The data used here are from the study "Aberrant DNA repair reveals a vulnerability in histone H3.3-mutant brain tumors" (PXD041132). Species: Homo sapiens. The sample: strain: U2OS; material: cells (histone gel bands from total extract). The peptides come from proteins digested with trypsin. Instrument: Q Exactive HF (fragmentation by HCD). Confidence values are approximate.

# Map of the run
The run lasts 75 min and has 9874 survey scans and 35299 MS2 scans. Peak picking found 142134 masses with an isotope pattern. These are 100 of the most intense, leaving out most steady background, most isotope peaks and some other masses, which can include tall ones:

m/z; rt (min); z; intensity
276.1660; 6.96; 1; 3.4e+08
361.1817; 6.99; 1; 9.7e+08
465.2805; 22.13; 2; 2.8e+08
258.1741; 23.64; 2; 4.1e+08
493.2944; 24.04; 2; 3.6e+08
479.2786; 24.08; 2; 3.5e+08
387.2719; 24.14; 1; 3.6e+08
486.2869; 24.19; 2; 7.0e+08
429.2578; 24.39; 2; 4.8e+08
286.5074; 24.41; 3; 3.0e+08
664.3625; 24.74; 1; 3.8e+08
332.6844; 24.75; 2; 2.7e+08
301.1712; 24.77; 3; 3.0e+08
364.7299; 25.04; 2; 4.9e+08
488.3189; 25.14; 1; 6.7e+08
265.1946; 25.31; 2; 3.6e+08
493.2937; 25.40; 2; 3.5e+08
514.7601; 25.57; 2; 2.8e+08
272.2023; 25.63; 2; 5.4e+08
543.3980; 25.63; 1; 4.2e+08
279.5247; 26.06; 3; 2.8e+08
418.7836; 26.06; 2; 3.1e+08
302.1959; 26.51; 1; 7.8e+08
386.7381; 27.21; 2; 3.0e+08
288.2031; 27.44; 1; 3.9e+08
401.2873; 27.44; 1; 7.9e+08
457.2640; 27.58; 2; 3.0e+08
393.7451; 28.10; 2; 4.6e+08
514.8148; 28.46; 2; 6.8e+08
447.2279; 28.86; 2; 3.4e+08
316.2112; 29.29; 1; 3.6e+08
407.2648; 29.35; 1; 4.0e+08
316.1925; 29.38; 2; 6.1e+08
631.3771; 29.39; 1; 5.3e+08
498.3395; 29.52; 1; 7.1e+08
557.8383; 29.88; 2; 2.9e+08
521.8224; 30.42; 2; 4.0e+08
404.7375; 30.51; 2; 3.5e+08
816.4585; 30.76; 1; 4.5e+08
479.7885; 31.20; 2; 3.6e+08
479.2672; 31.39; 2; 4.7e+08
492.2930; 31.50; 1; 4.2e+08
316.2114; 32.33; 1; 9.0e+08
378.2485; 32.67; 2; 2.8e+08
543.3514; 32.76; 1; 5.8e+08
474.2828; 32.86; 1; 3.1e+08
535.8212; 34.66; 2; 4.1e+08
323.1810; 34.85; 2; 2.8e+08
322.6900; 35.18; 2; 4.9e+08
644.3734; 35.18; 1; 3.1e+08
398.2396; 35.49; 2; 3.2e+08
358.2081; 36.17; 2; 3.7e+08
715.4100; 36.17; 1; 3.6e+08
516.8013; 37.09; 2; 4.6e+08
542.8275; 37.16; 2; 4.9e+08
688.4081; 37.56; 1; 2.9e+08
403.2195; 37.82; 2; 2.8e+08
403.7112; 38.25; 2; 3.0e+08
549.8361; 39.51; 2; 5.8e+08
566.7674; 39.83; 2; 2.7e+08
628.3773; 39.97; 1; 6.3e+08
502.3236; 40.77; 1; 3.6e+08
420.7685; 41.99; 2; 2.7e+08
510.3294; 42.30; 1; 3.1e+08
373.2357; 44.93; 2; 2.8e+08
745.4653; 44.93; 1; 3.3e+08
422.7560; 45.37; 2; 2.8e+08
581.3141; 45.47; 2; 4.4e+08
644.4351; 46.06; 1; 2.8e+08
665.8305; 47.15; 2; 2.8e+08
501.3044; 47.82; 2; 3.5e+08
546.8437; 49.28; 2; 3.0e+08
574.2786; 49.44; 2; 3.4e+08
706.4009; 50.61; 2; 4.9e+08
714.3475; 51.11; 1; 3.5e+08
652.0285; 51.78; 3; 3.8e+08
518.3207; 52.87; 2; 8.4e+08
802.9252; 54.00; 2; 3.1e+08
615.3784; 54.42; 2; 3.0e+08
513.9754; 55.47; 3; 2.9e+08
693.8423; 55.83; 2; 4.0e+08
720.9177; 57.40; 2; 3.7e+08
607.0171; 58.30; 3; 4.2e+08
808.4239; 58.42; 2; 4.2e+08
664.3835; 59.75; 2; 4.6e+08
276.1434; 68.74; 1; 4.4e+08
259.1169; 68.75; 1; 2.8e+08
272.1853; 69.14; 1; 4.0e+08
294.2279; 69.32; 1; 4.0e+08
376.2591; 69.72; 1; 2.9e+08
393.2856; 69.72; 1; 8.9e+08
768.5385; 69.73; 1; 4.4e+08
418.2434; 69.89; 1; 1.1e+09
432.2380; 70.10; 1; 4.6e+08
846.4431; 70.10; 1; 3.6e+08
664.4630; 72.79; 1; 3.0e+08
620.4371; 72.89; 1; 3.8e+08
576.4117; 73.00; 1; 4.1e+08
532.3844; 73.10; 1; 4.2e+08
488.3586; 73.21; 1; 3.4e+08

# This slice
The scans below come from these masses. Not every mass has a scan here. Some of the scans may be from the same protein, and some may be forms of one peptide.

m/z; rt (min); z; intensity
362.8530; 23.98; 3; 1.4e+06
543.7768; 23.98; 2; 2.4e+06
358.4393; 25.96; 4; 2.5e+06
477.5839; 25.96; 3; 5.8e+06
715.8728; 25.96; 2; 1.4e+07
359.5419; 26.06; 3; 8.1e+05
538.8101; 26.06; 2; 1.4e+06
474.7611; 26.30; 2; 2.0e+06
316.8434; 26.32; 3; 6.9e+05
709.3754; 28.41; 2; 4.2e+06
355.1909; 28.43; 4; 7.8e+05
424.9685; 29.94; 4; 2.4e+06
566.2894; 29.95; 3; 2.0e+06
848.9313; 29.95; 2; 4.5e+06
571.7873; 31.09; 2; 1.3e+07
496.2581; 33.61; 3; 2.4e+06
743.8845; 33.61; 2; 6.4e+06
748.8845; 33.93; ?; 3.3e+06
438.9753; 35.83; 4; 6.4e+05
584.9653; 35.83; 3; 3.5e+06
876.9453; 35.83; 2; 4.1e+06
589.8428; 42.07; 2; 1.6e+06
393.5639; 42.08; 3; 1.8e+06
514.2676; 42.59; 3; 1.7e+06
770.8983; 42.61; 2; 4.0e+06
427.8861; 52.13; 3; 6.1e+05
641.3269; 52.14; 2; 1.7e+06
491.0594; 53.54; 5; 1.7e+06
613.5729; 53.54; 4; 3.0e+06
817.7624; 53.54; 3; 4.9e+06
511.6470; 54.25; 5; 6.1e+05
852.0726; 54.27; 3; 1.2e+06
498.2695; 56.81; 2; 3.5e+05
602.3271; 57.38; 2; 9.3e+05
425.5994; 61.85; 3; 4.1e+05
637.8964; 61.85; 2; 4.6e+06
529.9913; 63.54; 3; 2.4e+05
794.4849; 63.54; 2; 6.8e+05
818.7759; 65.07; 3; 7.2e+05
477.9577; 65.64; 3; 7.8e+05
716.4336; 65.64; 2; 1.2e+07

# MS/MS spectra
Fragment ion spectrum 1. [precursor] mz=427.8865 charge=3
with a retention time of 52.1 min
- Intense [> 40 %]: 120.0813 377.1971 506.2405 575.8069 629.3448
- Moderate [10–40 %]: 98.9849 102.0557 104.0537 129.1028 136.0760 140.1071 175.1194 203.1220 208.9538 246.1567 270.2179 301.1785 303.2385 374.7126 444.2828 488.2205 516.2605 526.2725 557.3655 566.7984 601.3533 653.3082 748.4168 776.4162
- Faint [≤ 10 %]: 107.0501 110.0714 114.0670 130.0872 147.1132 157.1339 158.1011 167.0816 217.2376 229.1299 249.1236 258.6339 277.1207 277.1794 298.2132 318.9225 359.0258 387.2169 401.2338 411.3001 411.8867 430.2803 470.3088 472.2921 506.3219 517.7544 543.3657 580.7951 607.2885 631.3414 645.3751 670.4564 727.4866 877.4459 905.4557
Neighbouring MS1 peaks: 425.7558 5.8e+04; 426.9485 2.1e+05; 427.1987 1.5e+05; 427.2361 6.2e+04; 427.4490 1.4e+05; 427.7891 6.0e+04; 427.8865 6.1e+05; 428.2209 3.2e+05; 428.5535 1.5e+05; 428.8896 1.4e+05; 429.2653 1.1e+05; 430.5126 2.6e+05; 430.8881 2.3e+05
Fragment ions:
175.1194  y1 +R
246.1567  y2 +A
377.1971  y3 +M
506.2405  y4 +E
653.3082  y5 +F
526.2725  y8^2 +REL
575.8069  y9^2 +V
387.2169  b3 +MVR
516.2605  b4 +E
258.6339  b4^2
629.3448  b5 +L
776.4162  b6 +F
905.4557  b7 +E
229.1299  y2-NH3
517.7544  y8-NH3^2
566.7984  y9-H2O^2
203.1220  a2
601.3533  a5
748.4168  a6
249.1236  internal-FE-CO
277.1207  internal-FE
102.0557  imm E
104.0537  imm M
120.0813  imm F
Ranked matches:
1. MVRELFEMAR, probability 99%

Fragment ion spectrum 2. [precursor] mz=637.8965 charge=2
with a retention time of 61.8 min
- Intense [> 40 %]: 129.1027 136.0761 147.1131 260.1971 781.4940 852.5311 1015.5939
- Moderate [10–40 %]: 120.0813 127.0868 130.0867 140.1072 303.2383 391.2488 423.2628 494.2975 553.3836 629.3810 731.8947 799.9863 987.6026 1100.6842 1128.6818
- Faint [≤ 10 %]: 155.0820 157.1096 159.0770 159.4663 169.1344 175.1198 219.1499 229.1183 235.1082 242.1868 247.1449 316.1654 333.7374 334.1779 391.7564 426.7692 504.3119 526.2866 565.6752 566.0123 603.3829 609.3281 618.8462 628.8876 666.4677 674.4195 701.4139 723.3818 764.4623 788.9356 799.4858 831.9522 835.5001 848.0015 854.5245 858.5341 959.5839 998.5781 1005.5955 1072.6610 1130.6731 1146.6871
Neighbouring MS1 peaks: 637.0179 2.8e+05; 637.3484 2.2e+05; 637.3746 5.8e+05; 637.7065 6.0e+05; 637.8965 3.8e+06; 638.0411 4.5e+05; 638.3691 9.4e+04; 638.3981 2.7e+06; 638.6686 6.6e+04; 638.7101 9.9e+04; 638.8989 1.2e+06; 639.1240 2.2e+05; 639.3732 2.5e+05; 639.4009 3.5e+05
Fragment ions:
147.1131  y1 +K
260.1971  y2 +L
423.2628  y3 +Y
494.2975  y4 +A
609.3281  y5 +D
835.5001  y7 +LL
1005.5955  y9 +LG
553.3836  b5
666.4677  b6 +L
333.7374  b6^2
781.4940  b7 +D
391.2488  b7^2
852.5311  b8 +A
426.7692  b8^2
1015.5939  b9 +Y
1128.6818  b10 +L
129.1027  y1-H2O
130.0867  y1-NH3
242.1868  y2-H2O
764.4623  b7-NH3
998.5781  b9-NH3
987.6026  a9
1100.6842  a10
628.8876  p-H2O^2
629.3810  p-NH3^2
229.1183  internal-LD
235.1082  internal-AY
136.0761  imm Y
Ranked matches:
1. RILGLLDAYLK, probability 99%

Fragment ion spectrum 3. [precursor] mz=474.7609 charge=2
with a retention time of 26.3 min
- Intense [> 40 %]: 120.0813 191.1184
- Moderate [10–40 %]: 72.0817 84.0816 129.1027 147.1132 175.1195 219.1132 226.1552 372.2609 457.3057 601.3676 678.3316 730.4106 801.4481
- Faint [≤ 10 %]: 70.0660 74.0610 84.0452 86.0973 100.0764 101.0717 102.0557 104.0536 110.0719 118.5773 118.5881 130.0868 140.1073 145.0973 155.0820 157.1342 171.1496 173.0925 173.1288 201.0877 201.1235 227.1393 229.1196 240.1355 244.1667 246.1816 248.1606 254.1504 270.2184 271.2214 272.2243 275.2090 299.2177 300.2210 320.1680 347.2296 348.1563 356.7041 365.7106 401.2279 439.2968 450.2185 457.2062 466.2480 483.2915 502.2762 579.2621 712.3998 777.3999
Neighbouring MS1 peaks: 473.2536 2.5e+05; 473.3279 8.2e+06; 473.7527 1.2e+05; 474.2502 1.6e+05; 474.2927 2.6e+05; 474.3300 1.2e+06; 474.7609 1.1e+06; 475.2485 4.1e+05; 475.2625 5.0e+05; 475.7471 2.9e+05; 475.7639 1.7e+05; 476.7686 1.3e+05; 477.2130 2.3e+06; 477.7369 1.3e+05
Fragment ions:
147.1132  y1 +K
275.2090  y2 +K
372.2609  y3 +P
601.3676  y5 +TQ
730.4106  y6 +E
365.7106  y6^2
801.4481  y7 +A
401.2279  y7^2
219.1132  b2 +FA
348.1563  b3 +E
129.1027  y1-H2O
130.0868  y1-NH3
483.2915  y4-NH3
712.3998  y6-H2O
356.7041  y6-H2O^2
191.1184  a2
466.2480  p-NH3^2
173.0925  internal-AE-CO
201.0877  internal-AE
226.1552  internal-PK
70.0660  imm P
74.0610  imm T
84.0452  imm E-H2O
84.0816  imm K-NH3
101.0717  imm Q
102.0557  imm E
120.0813  imm F
Ranked matches:
1. FAETQPKK, probability 99%

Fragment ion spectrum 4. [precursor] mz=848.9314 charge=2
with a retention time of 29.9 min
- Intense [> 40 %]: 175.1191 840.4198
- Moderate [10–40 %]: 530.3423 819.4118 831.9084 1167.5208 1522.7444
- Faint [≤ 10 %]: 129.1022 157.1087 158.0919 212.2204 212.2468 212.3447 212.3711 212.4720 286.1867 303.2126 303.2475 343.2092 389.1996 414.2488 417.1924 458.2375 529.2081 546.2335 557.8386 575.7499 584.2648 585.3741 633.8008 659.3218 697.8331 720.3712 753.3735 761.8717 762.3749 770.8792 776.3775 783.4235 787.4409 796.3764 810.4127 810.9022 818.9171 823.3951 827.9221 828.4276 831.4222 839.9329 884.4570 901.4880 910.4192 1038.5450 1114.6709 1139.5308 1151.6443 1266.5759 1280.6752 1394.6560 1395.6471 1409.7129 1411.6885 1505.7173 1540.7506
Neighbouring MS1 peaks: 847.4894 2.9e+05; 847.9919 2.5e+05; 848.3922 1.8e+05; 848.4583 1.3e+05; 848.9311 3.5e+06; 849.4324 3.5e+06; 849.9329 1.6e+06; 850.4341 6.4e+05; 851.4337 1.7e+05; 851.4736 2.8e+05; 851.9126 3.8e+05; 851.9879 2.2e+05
Fragment ions:
175.1191  y1 +R
303.2126  y2 +K
530.3423  y4 +VQ
787.4409  y6 +QE
901.4880  y7 +N
1038.5450  y8 +H
1151.6443  y9 +L
1280.6752  y10 +E
1409.7129  y11 +E
1540.7506  y12 +M
770.8792  y12^2
417.1924  b3 +RME
546.2335  b4 +E
659.3218  b5 +L
796.3764  b6 +H
910.4192  b7 +N
1167.5208  b9 +QE
584.2648  b9^2
1266.5759  b10 +V
633.8008  b10^2
1394.6560  b11 +Q
697.8331  b11^2
1522.7444  b12 +K
761.8717  b12^2
157.1087  y1-H2O
158.0919  y1-NH3
286.1867  y2-NH3
414.2488  y3-NH3
884.4570  y7-NH3
762.3749  y12-NH3^2
529.2081  b4-NH3
575.7499  b9-NH3^2
1505.7173  b12-NH3
753.3735  b12-NH3^2
389.1996  a3
1139.5308  a9
839.9329  p-H2O^2
840.4198  p-NH3^2
Ranked matches:
1. RMEELHNQEVQKR, probability 99%

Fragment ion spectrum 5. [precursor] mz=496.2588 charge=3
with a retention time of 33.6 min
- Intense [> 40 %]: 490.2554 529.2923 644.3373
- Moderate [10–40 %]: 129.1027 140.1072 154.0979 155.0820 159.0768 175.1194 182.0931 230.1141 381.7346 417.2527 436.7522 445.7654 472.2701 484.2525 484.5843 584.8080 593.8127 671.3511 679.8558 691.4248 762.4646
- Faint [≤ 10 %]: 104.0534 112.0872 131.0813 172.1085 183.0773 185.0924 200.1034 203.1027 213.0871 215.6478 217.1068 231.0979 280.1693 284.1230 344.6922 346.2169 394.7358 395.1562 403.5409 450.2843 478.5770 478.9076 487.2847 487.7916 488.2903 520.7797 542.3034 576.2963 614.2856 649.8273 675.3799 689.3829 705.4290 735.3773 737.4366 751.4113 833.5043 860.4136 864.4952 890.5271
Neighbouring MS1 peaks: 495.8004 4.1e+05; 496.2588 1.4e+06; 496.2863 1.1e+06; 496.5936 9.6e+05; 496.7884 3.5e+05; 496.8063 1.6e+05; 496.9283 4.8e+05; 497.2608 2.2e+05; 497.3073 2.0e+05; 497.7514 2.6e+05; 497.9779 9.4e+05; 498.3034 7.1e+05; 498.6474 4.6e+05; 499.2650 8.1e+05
Fragment ions:
175.1194  y1 +R
215.6478  y3^2 +VR
280.1693  y4^2 +E
344.6922  y5^2 +E
436.7522  y6^2 +K[Propionyl]
472.2701  y7^2 +A
529.2923  y8^2 +N
593.8127  y9^2 +E
644.3373  y10^2 +T
679.8558  y11^2 +A
200.1034  b2 +QA
542.3034  y4-NH3
671.3511  y5-NH3
520.7797  y8-NH3^2
584.8080  y9-H2O^2
182.0931  b2-H2O
183.0773  b2-NH3
284.1230  b3-NH3
172.1085  a2
490.2554  p-H2O^3
203.1027  internal-TE-CO
213.0871  internal-TE-H2O
231.0979  internal-TE
112.0872  imm R-NH3
Ranked matches:
1. QATENAK[Propionyl]EEVRR, probability 90%

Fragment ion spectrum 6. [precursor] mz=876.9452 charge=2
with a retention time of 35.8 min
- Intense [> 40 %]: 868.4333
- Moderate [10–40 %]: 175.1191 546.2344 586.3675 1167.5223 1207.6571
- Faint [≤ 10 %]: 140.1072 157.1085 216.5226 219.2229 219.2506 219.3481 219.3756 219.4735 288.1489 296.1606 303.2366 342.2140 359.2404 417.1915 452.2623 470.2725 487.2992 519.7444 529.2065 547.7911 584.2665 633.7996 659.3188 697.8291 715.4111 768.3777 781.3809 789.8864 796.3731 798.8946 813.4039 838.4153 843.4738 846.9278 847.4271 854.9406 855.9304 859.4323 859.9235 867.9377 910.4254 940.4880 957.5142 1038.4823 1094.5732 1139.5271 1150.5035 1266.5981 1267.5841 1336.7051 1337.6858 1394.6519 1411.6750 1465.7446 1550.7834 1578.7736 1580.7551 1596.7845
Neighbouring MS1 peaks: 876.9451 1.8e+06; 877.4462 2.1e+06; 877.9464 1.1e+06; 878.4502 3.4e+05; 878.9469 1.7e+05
Compared with scan 4, this peptide measures about 56.03 Da heavier. The peaks in common include scan 4's b7, b9, b9^2, b10, b10^2, b11, b11^2 and y1. Shifted by that mass, divided by the ion's charge: that scan's b12 to 1578.7736, b12^2 to 789.8864, y2 to 359.2404, y4 to 586.3675, y6 to 843.4738.
Fragment ions:
175.1191  y1 +R
359.2404  y2 +K[Propionyl]
487.2992  y3 +Q
586.3675  y4 +V
715.4111  y5 +E
843.4738  y6 +Q
957.5142  y7 +N
1094.5732  y8 +H
547.7911  y8^2
1207.6571  y9 +L
1336.7051  y10 +E
1465.7446  y11 +E
1596.7845  y12 +M
798.8946  y12^2
288.1489  b2 +RM
417.1915  b3 +E
546.2344  b4 +E
659.3188  b5 +L
796.3731  b6 +H
910.4254  b7 +N
1038.4823  b8 +Q
519.7444  b8^2
1167.5223  b9 +E
584.2665  b9^2
1266.5981  b10 +V
633.7996  b10^2
1394.6519  b11 +Q
697.8291  b11^2
1578.7736  b12 +K[Propionyl]
789.8864  b12^2
157.1085  y1-H2O
342.2140  y2-NH3
470.2725  y3-NH3
940.4880  y7-NH3
529.2065  b4-NH3
1150.5035  b9-NH3
781.3809  b12-NH3^2
1139.5271  a9
1550.7834  a12
867.9377  p-H2O^2
868.4333  p-NH3^2
Ranked matches:
1. RMEELHNQEVQK[Propionyl]R, probability 90%

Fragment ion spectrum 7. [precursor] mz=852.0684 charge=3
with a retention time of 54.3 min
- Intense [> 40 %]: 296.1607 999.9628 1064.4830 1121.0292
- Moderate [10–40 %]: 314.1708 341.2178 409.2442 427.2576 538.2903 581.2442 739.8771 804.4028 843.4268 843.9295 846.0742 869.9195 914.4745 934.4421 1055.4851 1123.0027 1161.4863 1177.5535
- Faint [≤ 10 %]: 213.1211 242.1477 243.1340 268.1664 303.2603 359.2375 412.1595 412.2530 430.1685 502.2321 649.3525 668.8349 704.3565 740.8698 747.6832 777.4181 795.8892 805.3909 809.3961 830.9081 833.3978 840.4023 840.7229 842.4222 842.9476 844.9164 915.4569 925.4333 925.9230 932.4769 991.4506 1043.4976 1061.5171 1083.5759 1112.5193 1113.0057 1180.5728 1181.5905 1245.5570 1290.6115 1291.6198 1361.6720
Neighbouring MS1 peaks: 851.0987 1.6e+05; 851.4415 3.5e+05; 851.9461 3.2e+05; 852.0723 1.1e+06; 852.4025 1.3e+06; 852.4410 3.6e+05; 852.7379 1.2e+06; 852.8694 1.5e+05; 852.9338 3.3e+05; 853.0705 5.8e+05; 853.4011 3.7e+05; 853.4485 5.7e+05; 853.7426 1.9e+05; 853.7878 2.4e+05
Fragment ions:
649.3525  y5
777.4181  y6 +Q
914.4745  y7 +H
1043.4976  y8 +E
1180.5728  y9 +H
668.8349  y10^2 +R
704.3565  y11^2 +A
739.8771  y12^2 +A
804.4028  y13^2 +E
869.9195  y14^2 +M
934.4421  y15^2 +E
999.9628  y16^2 +M
1064.4830  y17^2 +E
1121.0292  y18^2 +L
747.6832  y18^3
314.1708  b2 +EK[Propionyl]
427.2576  b3 +L
795.8892  y13-NH3^2
925.4333  y15-H2O^2
925.9230  y15-NH3^2
991.4506  y16-NH3^2
1055.4851  y17-H2O^2
1112.5193  y18-NH3^2
296.1607  b2-H2O
409.2442  b3-H2O
538.2903  b4-H2O
846.0742  p-H2O^3
243.1340  internal-LE
Ranked matches:
1. EK[Propionyl]LEMEMEAARHEHQVMLMR, probability 90%

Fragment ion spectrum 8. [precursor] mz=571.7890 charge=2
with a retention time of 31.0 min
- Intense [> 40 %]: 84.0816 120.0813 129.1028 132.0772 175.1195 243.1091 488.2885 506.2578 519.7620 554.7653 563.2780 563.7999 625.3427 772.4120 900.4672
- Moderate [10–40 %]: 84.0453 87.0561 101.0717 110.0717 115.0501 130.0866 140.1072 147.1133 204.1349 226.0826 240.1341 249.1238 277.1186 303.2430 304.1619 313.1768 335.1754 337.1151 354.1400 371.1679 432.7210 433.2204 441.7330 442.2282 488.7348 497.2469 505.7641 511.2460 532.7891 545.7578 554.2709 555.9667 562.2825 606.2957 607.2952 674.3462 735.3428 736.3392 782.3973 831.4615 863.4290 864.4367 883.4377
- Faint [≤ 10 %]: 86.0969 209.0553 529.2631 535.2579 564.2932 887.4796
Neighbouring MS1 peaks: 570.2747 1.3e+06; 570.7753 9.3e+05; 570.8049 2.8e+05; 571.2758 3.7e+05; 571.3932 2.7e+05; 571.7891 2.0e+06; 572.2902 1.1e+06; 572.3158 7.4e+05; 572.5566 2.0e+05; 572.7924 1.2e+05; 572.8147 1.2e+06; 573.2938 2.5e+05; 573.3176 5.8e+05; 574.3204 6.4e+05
Fragment ions:
175.1195  y1 +R
304.1619  y2 +E
488.2885  y3 +K[Propionyl]
625.3427  y4 +H
313.1768  y4^2
772.4120  y5 +F
900.4672  y6 +Q
243.1091  b2 +NQ
371.1679  b3 +Q
883.4377  y6-NH3
441.7330  y6-H2O^2
442.2282  y6-NH3^2
505.7641  y7-H2O^2
506.2578  y7-NH3^2
226.0826  b2-NH3
354.1400  b3-NH3
87.0561  a1
563.2780  p-NH3^2
84.0453  imm E-H2O
101.0717  imm Q
110.0717  imm H
120.0813  imm F
Ranked matches:
1. NQQFHK[Propionyl]ER, probability 90%

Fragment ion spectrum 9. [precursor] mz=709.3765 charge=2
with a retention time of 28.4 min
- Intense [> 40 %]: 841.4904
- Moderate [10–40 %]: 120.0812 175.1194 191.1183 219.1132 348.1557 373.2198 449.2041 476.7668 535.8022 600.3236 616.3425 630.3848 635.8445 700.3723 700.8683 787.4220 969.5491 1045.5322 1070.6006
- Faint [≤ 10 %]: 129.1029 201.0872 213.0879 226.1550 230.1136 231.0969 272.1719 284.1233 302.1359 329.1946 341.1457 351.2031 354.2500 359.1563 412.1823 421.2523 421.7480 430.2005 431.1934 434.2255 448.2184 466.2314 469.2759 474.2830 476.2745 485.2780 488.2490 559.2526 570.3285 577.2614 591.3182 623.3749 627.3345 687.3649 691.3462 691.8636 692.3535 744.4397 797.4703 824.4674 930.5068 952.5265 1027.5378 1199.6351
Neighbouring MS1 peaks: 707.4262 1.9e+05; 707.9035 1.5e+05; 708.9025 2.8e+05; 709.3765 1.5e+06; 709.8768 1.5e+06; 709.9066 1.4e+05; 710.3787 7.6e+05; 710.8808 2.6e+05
Against scan 3, the neutral mass is about 469.23 Da heavier. Shared peaks include scan 3's b2 and b3. Moved by the same mass: that scan's y1 to 616.3425 (y5 here), y2 to 744.4397 (y6 here), y3 to 841.4904 (y7 here), y5 to 1070.6006 (y9 here), y6 to 1199.6351 (y10 here).
Fragment ions:
175.1194  y1 +R
272.1719  y2 +P
373.2198  y3 +T
488.2490  y4 +D
616.3425  y5 +K
744.4397  y6 +K
841.4904  y7 +P
421.2523  y7^2
969.5491  y8 +Q
485.2780  y8^2
1070.6006  y9 +T
535.8022  y9^2
1199.6351  y10 +E
600.3236  y10^2
635.8445  y11^2 +A
219.1132  b2 +FA
348.1557  b3 +E
449.2041  b4 +T
577.2614  b5 +Q
930.5068  b8 +PKK
1045.5322  b9 +D
824.4674  y7-NH3
952.5265  y8-NH3
476.2745  y8-H2O^2
476.7668  y8-NH3^2
591.3182  y10-H2O^2
627.3345  y11-NH3^2
431.1934  b4-H2O
559.2526  b5-H2O
191.1183  a2
700.3723  p-H2O^2
700.8683  p-NH3^2
201.0872  internal-AE
213.0879  internal-ET-H2O
226.1550  internal-PK
230.1136  internal-TQ
231.0969  internal-ET
284.1233  internal-AET-H2O
302.1359  internal-AET
341.1457  internal-ETQ-H2O
354.2500  internal-PKK
359.1563  internal-ETQ
469.2759  internal-PKKD
570.3285  internal-PKKDT
120.0812  imm F
Ranked matches:
1. FAETQPKKDTPR, probability 99%

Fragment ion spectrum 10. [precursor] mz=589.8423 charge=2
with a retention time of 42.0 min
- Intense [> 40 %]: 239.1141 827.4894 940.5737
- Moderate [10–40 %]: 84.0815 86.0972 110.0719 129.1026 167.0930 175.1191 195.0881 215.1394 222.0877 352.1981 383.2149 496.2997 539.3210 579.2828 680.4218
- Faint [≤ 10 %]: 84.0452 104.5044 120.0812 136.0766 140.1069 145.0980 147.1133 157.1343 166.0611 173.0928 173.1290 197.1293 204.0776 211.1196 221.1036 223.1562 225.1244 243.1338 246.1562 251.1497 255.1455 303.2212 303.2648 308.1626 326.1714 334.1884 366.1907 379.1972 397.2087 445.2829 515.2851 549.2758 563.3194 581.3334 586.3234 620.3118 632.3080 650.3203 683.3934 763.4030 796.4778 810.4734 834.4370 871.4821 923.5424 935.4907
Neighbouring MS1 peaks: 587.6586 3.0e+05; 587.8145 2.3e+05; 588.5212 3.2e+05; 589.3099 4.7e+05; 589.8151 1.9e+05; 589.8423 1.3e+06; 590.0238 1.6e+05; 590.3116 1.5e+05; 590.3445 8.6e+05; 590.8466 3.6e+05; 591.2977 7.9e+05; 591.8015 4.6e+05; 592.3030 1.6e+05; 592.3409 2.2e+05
Fragment ions:
175.1191  y1 +R
246.1562  y2 +A
383.2149  y3 +H
496.2997  y4 +I
680.4218  y5 +K[Propionyl]
827.4894  y6 +F
940.5737  y7 +I
539.3210  y8^2 +H
239.1141  b2 +TH
352.1981  b3 +I
683.3934  b5 +FK[Propionyl]
796.4778  b6 +I
366.1907  y3-NH3
923.5424  y7-NH3
221.1036  b2-H2O
334.1884  b3-H2O
211.1196  a2
581.3334  p-NH3^2
223.1562  internal-HI-CO
251.1497  internal-HI
445.2829  internal-IFK[Propionyl]
86.0972  imm L/I
110.0719  imm H
120.0812  imm F
Ranked matches:
1. THIFK[Propionyl]IHAR, probability 90%

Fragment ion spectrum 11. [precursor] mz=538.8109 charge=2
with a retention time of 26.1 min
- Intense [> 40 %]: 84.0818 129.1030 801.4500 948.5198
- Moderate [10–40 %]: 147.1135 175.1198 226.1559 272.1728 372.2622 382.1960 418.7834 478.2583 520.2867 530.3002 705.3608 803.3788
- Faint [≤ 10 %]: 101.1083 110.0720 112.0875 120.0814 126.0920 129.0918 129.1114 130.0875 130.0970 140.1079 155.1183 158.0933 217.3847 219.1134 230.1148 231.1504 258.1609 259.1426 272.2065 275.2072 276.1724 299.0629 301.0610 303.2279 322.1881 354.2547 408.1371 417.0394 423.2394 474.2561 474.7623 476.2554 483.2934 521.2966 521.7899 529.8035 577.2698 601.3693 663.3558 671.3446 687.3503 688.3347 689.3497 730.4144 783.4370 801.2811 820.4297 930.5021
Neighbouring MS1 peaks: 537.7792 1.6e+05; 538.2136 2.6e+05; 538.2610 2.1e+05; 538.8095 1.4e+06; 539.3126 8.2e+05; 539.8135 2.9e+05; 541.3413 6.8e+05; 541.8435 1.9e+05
Against scan 3, the neutral mass is about 128.10 Da heavier. Recurring here: scan 3's y1, y2, y3, y5, y6 and y7. Moved by the same mass: that scan's b3 to 476.2554 (b4 here).
Fragment ions:
147.1135  y1 +K
275.2072  y2 +K
372.2622  y3 +P
601.3693  y5 +TQ
730.4144  y6 +E
801.4500  y7 +A
948.5198  y8 +F
474.7623  y8^2
276.1724  b2 +KF
476.2554  b4 +AE
705.3608  b6 +TQ
930.5021  b8 +PK
129.1030  y1-H2O
130.0875  y1-NH3
354.2547  y3-H2O
483.2934  y4-NH3
783.4370  y7-H2O
258.1609  b2-H2O
259.1426  b2-NH3
230.1148  b4-NH3^2
687.3503  b6-H2O
688.3347  b6-NH3
101.1083  a1
529.8035  p-H2O^2
530.3002  p-NH3^2
84.0818  imm K-NH3
120.0814  imm F
Ranked matches:
1. KFAETQPKK, probability 99%

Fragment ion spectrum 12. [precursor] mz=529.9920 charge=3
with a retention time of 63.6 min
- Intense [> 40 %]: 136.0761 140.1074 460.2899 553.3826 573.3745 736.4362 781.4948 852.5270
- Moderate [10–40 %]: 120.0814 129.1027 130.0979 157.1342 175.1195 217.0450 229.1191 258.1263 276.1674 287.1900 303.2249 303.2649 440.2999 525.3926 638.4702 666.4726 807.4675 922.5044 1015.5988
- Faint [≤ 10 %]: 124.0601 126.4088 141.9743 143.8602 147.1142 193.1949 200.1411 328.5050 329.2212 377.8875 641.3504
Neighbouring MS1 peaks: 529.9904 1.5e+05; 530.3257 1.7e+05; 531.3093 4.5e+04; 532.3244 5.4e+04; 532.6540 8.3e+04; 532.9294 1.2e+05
Against scan 2, this peptide measures about 313.18 Da heavier. The peaks in common include scan 2's b5, b6, b7, b8 and b9. Shifted by that mass: scan 2's y1 to 460.2899 (y3 here), y2 to 573.3745 (y4 here), y3 to 736.4362 (y5 here), y4 to 807.4675 (y6 here), y5 to 922.5044 (y7 here).
Fragment ions:
175.1195  y1 +R
276.1674  y2 +T
460.2899  y3 +K[Propionyl]
573.3745  y4 +L
287.1900  y4^2
736.4362  y5 +Y
807.4675  y6 +A
922.5044  y7 +D
440.2999  b4
553.3826  b5 +L
666.4726  b6 +L
781.4948  b7 +D
852.5270  b8 +A
1015.5988  b9 +Y
525.3926  a5
638.4702  a6
229.1191  internal-LD
136.0761  imm Y
Ranked matches:
1. RILGLLDAYLK[Propionyl]TR, probability 90%

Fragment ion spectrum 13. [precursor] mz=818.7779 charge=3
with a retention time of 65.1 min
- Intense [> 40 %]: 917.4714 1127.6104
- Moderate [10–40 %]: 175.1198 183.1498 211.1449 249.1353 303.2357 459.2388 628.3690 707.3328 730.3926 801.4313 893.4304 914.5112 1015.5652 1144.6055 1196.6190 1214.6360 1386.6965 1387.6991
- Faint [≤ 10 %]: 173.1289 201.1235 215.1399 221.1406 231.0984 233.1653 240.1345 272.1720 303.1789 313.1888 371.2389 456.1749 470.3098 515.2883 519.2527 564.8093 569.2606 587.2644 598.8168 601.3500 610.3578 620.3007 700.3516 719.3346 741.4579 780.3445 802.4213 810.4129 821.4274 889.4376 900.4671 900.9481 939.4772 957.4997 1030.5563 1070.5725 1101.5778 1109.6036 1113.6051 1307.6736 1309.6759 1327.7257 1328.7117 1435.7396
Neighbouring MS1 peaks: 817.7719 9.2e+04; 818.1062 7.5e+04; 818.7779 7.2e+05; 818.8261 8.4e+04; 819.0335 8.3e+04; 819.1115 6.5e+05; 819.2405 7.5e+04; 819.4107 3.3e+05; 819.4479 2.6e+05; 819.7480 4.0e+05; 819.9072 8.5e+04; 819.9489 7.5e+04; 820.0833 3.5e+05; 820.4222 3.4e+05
Fragment ions:
175.1198  y1 +R
303.1789  y2 +Q
519.2527  y4 +SE
620.3007  y5 +T
707.3328  y6 +S
917.4714  y8 +PL
459.2388  y8^2
1030.5563  y9 +L
231.0984  b2 +ET
587.2644  b5 +NEL
700.3516  b6 +L
957.4997  b8 +KE
1070.5725  b9 +L
1127.6104  b10 +G
1214.6360  b11 +S
1327.7257  b12 +L
456.1749  b4-H2O
569.2606  b5-H2O
939.4772  b8-H2O
1196.6190  b11-H2O
598.8168  b11-H2O^2
173.1289  internal-SL-CO
183.1498  internal-LP-CO
201.1235  internal-SL
211.1449  internal-LP
Ranked matches:
1. ETNELLKELGSLPLPLSTSEQR, probability 99%
Likely interfering peptide: LNHNDWIKQYETLAEMVVPR/3 at m/z 819.42, with y2 272.1720, y3 371.2389, y4 470.3098, y5 601.3500, y6 730.3926, b6 780.3445, y7 801.4313, b7 893.4304, y8 914.5112, y9 1015.5652, y10 1144.6055, y11 1307.6736

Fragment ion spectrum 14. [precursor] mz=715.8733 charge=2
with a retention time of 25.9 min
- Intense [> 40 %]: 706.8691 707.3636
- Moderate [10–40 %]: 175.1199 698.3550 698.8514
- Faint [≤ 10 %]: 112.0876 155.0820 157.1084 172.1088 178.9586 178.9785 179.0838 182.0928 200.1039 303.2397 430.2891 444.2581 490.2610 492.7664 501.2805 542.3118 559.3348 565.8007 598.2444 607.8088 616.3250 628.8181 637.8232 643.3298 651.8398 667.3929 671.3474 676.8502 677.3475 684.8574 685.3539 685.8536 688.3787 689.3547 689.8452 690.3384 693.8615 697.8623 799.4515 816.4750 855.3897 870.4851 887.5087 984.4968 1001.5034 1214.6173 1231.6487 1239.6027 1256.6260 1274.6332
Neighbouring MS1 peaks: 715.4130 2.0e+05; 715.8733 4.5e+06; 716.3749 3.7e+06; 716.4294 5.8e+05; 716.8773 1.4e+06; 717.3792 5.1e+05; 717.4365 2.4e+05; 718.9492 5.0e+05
Relative to scan 5, the neutral mass is about 56.02 Da lighter. Recurring here: scan 5's b2 and y1. Moved by the same mass, divided by the ion's charge: scan 5's y7^2 to 444.2581, y8^2 to 501.2805, y9^2 to 565.8007, y10^2 to 616.3250, y11^2 to 651.8398.
Fragment ions:
175.1199  y1 +R
430.2891  y3 +VR
559.3348  y4 +E
688.3787  y5 +E
816.4750  y6 +K
887.5087  y7 +A
444.2581  y7^2
501.2805  y8^2 +N
565.8007  y9^2 +E
1231.6487  y10 +T
616.3250  y10^2
651.8398  y11^2 +A
200.1039  b2 +QA
1256.6260  b11
628.8181  b11^2
157.1084  y1-H2O
542.3118  y4-NH3
671.3474  y5-NH3
799.4515  y6-NH3
870.4851  y7-NH3
492.7664  y8-NH3^2
1214.6173  y10-NH3
607.8088  y10-NH3^2
643.3298  y11-NH3^2
182.0928  b2-H2O
598.2444  b6-NH3
855.3897  b8-NH3
1239.6027  b11-NH3
172.1088  a2
706.8691  p-H2O^2
707.3636  p-NH3^2
112.0876  imm R-NH3
Ranked matches:
1. QATENAKEEVRR, probability 99%

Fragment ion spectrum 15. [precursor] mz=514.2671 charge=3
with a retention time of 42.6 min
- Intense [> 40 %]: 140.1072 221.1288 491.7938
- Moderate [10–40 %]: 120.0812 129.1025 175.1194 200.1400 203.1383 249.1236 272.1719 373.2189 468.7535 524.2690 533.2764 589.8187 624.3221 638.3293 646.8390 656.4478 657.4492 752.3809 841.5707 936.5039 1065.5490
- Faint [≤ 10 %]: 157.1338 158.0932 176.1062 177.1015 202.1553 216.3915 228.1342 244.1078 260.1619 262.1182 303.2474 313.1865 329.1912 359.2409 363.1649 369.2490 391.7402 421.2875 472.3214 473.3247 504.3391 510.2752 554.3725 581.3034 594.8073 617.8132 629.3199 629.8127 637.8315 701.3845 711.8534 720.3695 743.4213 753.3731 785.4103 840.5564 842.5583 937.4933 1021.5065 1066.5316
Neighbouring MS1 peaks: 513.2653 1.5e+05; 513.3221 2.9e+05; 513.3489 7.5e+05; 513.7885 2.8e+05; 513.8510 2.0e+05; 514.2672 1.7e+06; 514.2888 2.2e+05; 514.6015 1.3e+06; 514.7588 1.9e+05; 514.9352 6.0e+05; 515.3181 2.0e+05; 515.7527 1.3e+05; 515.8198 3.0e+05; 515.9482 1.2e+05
Fragment ions:
175.1194  y1 +R
272.1719  y2 +P
373.2189  y3 +T
510.2752  y4 +H
624.3221  y5 +N
752.3809  y6 +Q
936.5039  y7 +K[Propionyl]
468.7535  y7^2
1065.5490  y8 +E
533.2764  y8^2
589.8187  y9^2 +L
646.8390  y10^2 +N
720.3695  y11^2 +F
249.1236  b2 +TF
363.1649  b3 +N
158.0932  y1-NH3
524.2690  y8-H2O^2
581.3034  y9-NH3^2
637.8315  y10-H2O^2
638.3293  y10-NH3^2
711.8534  y11-NH3^2
221.1288  a2
200.1400  internal-NL-CO
228.1342  internal-NL
262.1182  internal-FN
313.1865  internal-K[Propionyl]Q
120.0812  imm F
Ranked matches:
1. TFNLEK[Propionyl]QNHTPR, probability 90%

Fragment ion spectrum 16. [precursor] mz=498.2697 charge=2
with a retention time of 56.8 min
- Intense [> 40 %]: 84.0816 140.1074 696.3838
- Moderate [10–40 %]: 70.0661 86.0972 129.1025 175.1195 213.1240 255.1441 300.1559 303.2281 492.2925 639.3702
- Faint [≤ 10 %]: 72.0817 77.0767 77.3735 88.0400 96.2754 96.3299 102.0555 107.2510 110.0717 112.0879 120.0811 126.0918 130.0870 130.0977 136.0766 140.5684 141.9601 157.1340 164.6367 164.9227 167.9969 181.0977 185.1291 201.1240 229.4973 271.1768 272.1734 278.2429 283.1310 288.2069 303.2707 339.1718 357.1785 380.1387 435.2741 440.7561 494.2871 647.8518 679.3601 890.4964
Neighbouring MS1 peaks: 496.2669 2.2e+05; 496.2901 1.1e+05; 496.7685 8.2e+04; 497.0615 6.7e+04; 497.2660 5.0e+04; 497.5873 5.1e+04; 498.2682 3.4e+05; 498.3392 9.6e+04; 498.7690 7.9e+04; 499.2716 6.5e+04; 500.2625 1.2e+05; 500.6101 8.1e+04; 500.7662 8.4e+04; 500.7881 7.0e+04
Fragment ions:
175.1195  y1 +R
288.2069  y2 +I
435.2741  y3 +F
492.2925  y4 +G
639.3702  y5 +F
696.3838  y6 +G
440.7561  y7^2 +K[Propionyl]
300.1559  b2 +DK[Propionyl]
357.1785  b3 +G
271.1768  y2-NH3
679.3601  y6-NH3
283.1310  b2-NH3
339.1718  b3-H2O
88.0400  a1
86.0972  imm L/I
112.0879  imm R-NH3
120.0811  imm F
Ranked matches:
1. DK[Propionyl]GFGFIR, probability 90%

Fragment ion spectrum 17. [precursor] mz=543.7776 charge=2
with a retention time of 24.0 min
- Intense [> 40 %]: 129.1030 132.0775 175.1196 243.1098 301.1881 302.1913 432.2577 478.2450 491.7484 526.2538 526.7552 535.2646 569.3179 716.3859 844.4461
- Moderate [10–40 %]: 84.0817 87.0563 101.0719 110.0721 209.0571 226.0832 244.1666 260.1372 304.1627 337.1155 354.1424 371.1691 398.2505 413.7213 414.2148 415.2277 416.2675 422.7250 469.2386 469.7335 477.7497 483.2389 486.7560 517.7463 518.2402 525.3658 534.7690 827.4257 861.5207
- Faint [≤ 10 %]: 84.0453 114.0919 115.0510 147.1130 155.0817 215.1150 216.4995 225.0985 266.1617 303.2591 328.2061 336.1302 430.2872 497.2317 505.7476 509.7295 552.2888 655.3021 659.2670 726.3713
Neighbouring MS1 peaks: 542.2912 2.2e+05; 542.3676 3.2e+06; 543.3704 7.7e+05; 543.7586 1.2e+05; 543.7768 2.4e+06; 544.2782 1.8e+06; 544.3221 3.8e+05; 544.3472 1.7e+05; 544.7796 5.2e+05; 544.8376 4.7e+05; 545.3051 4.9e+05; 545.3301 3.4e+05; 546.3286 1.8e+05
Against scan 8, this peptide measures about 56.02 Da lighter. The peaks in common include that scan's b2, b3, y1 and y2. Shifted by that mass: that scan's y3 to 432.2577, y4 to 569.3179, y5 to 716.3859, y6 to 844.4461.
Fragment ions:
175.1196  y1 +R
304.1627  y2 +E
432.2577  y3 +K
569.3179  y4 +H
716.3859  y5 +F
844.4461  y6 +Q
422.7250  y6^2
486.7560  y7^2 +Q
243.1098  b2 +NQ
371.1691  b3 +Q
518.2402  b4 +F
655.3021  b5 +H
415.2277  y3-NH3
552.2888  y4-NH3
827.4257  y6-NH3
413.7213  y6-H2O^2
414.2148  y6-NH3^2
477.7497  y7-H2O^2
478.2450  y7-NH3^2
225.0985  b2-H2O
226.0832  b2-NH3
354.1424  b3-NH3
87.0563  a1
215.1150  a2
534.7690  p-H2O^2
535.2646  p-NH3^2
266.1617  internal-HK
84.0453  imm E-H2O
84.0817  imm K-NH3
101.0719  imm Q
110.0721  imm H
Ranked matches:
1. NQQFHKER, probability 99%

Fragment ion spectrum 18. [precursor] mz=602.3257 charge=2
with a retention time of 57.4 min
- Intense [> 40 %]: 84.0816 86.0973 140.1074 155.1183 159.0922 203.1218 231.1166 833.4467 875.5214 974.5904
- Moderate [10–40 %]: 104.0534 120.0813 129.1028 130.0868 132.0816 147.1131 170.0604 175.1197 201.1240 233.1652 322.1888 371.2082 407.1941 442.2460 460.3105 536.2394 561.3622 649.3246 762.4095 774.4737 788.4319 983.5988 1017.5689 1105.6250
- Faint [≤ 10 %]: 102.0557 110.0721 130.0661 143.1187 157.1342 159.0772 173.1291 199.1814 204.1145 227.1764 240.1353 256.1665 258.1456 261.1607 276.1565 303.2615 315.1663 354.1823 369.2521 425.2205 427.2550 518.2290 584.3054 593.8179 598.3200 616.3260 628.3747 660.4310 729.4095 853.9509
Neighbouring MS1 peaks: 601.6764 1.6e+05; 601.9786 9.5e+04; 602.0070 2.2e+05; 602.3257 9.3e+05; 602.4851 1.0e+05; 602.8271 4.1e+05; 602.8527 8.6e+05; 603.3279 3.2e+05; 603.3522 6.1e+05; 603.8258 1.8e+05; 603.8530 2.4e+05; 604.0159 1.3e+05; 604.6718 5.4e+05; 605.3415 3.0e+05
Fragment ions:
147.1131  y1 +K
276.1565  y2 +E
407.1941  y3 +M
536.2394  y4 +E
649.3246  y5 +I
762.4095  y6 +L
833.4467  y7 +A
1017.5689  y8 +K[Propionyl]
371.2082  b2 +WK[Propionyl]
442.2460  b3 +A
129.1028  y1-H2O
130.0868  y1-NH3
258.1456  y2-H2O
518.2290  y4-H2O
354.1823  b2-NH3
425.2205  b3-NH3
593.8179  p-NH3^2
369.2521  internal-K[Propionyl]AL
427.2550  internal-ALIE
84.0816  imm K-NH3
86.0973  imm L/I
102.0557  imm E
104.0534  imm M
159.0922  imm W
Ranked matches:
1. WK[Propionyl]ALIEMEK, probability 90%

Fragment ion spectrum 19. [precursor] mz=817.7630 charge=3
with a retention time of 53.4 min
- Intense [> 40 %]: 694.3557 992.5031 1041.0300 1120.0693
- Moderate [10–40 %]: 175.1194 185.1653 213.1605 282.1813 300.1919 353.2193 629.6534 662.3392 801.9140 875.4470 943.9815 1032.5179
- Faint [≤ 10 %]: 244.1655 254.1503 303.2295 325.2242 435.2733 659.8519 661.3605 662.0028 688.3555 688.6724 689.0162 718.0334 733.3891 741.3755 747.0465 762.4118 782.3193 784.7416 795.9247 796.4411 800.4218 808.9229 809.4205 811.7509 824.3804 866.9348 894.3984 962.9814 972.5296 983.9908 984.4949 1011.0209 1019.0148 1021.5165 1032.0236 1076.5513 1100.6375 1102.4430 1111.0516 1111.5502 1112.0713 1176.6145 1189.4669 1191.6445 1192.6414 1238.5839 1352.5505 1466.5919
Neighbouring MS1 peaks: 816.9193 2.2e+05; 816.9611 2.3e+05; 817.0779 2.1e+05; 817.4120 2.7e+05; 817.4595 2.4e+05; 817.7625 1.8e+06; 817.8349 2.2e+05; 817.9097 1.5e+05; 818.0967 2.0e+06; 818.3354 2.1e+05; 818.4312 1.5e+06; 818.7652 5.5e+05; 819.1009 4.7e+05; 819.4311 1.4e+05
Fragment ions:
175.1194  y1 +R
435.2733  y3 +FL
661.3605  y5 +PE
762.4118  y6 +T
659.8519  y11^2
733.3891  y12^2 +F
801.9140  y13^2 +H
875.4470  y14^2 +F
943.9815  y15^2 +H
992.5031  y16^2 +P
1041.0300  y17^2 +P
1076.5513  y18^2 +A
718.0334  y18^3
1120.0693  y19^2 +S
747.0465  y19^3
1176.6145  y20^2 +L
784.7416  y20^3
213.1605  b2 +VL
300.1919  b3 +S
866.9348  y14-NH3^2
983.9908  y16-NH3^2
1032.0236  y17-H2O^2
1032.5179  y17-NH3^2
1111.0516  y19-H2O^2
1111.5502  y19-NH3^2
282.1813  b3-H2O
353.2193  b4-H2O
185.1653  a2
811.7509  p-H2O^3
984.4949  y16-NH3^2 M+1
Ranked matches:
1. VLSAPPHFHFGQTNRTPEFLR, probability 99%

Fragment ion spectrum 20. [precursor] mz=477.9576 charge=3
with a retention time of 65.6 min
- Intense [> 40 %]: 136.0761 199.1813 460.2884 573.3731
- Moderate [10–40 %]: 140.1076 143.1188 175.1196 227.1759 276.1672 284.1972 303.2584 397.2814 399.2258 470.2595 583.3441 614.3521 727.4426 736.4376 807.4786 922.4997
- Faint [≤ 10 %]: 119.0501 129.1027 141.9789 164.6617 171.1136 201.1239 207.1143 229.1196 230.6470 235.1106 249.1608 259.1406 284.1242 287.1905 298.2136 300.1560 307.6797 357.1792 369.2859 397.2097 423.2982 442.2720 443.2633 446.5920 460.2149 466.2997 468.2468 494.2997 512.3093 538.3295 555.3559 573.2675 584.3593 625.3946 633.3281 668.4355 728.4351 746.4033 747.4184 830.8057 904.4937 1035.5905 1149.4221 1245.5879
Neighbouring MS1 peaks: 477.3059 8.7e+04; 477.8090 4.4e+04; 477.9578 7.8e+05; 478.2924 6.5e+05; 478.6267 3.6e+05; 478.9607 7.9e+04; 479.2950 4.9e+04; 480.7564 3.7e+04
Relative to scan 12, this peptide measures about 156.10 Da lighter. Recurring here: that scan's y1, y2, y3, y4, y4^2, y5, y6 and y7. Moved by the same mass: that scan's b4 to 284.1972 (b3 here), b5 to 397.2814 (b4 here), b7 to 625.3946 (b6 here).
Fragment ions:
175.1196  y1 +R
276.1672  y2 +T
460.2884  y3 +K[Propionyl]
230.6470  y3^2
573.3731  y4 +L
287.1905  y4^2
736.4376  y5 +Y
807.4786  y6 +A
922.4997  y7 +D
1035.5905  y8 +L
227.1759  b2 +IL
284.1972  b3 +G
397.2814  b4 +L
625.3946  b6 +LD
259.1406  y2-NH3
443.2633  y3-NH3
904.4937  y7-H2O
199.1813  a2
369.2859  a4
143.1188  internal-LG-CO
171.1136  internal-LG
201.1239  internal-LD-CO
207.1143  internal-AY-CO
229.1196  internal-LD
235.1106  internal-AY
298.2136  internal-LK[Propionyl]
300.1560  internal-LDA
399.2258  internal-GLLD
136.0761  imm Y
Ranked matches:
1. ILGLLDAYLK[Propionyl]TR, probability 90%

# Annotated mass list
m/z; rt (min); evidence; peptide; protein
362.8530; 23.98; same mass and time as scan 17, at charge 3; NQQFHKER; NONO
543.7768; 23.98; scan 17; NQQFHKER; NONO
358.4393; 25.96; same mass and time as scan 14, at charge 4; QATENAKEEVRR; EEF1G
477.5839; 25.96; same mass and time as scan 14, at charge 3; QATENAKEEVRR; EEF1G
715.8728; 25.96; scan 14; QATENAKEEVRR; EEF1G
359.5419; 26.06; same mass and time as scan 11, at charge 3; KFAETQPKK; EEF1G
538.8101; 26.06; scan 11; KFAETQPKK; EEF1G
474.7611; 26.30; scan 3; FAETQPKK; EEF1G
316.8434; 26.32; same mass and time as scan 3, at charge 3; FAETQPKK; EEF1G
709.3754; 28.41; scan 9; FAETQPKKDTPR; EEF1G
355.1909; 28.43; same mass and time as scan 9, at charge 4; FAETQPKKDTPR; EEF1G
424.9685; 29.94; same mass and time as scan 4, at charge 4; RMEELHNQEVQKR; NONO
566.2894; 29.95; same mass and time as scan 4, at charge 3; RMEELHNQEVQKR; NONO
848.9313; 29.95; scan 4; RMEELHNQEVQKR; NONO
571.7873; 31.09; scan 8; NQQFHK[Propionyl]ER; NONO
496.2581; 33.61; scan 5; QATENAK[Propionyl]EEVRR; EEF1G
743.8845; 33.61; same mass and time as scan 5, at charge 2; QATENAK[Propionyl]EEVRR; EEF1G
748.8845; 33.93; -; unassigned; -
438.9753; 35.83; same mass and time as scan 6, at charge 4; RMEELHNQEVQK[Propionyl]R; NONO
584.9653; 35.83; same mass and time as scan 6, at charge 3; RMEELHNQEVQK[Propionyl]R; NONO
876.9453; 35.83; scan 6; RMEELHNQEVQK[Propionyl]R; NONO
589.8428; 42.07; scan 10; THIFK[Propionyl]IHAR; PSMC2
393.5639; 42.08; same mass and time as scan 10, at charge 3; THIFK[Propionyl]IHAR; PSMC2
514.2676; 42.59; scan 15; TFNLEK[Propionyl]QNHTPR; NONO
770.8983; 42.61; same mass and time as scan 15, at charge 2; TFNLEK[Propionyl]QNHTPR; NONO
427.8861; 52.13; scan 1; MVRELFEMAR; PSMC2
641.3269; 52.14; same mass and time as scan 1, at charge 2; MVRELFEMAR; PSMC2
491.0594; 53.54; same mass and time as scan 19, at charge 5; VLSAPPHFHFGQTNRTPEFLR; EEF1G
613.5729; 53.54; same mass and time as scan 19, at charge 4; VLSAPPHFHFGQTNRTPEFLR; EEF1G
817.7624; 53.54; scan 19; VLSAPPHFHFGQTNRTPEFLR; EEF1G
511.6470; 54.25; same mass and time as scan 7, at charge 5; EK[Propionyl]LEMEMEAARHEHQVMLMR; NONO
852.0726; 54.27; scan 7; EK[Propionyl]LEMEMEAARHEHQVMLMR; NONO
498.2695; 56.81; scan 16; DK[Propionyl]GFGFIR; NONO
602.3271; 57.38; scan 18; WK[Propionyl]ALIEMEK; NONO
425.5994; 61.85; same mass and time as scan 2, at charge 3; RILGLLDAYLK; EEF1G
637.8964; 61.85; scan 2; RILGLLDAYLK; EEF1G
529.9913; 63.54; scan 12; RILGLLDAYLK[Propionyl]TR; EEF1G
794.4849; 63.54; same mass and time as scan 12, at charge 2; RILGLLDAYLK[Propionyl]TR; EEF1G
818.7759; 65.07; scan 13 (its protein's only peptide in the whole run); ETNELLKELGSLPLPLSTSEQR; STX12 (rests on one peptide)
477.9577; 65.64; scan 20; ILGLLDAYLK[Propionyl]TR; EEF1G
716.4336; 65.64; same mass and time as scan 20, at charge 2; ILGLLDAYLK[Propionyl]TR; EEF1G

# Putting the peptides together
- Scans 1 and 10: 2 peptides of 26S proteasome regulatory subunit 7 (PSMC2, P35998). These scans cover residues 256-265 and 352-360 of its 433 residues.
- Scans 2, 3, 5, 9, 11, 12, 14, 19 and 20: 8 peptides of Elongation factor 1-gamma (EEF1G, P26641). These scans cover residues 31-51, 126-149 and 220-232 of its 437 residues.
- Scans 4, 6, 7, 8, 15, 16, 17 and 18: 6 peptides of Non-POU domain-containing octamer-binding protein (NONO, Q15233). These scans cover residues 6-17, 108-115, 244-251, 271-279, 294-313 and 325-337 of its 471 residues.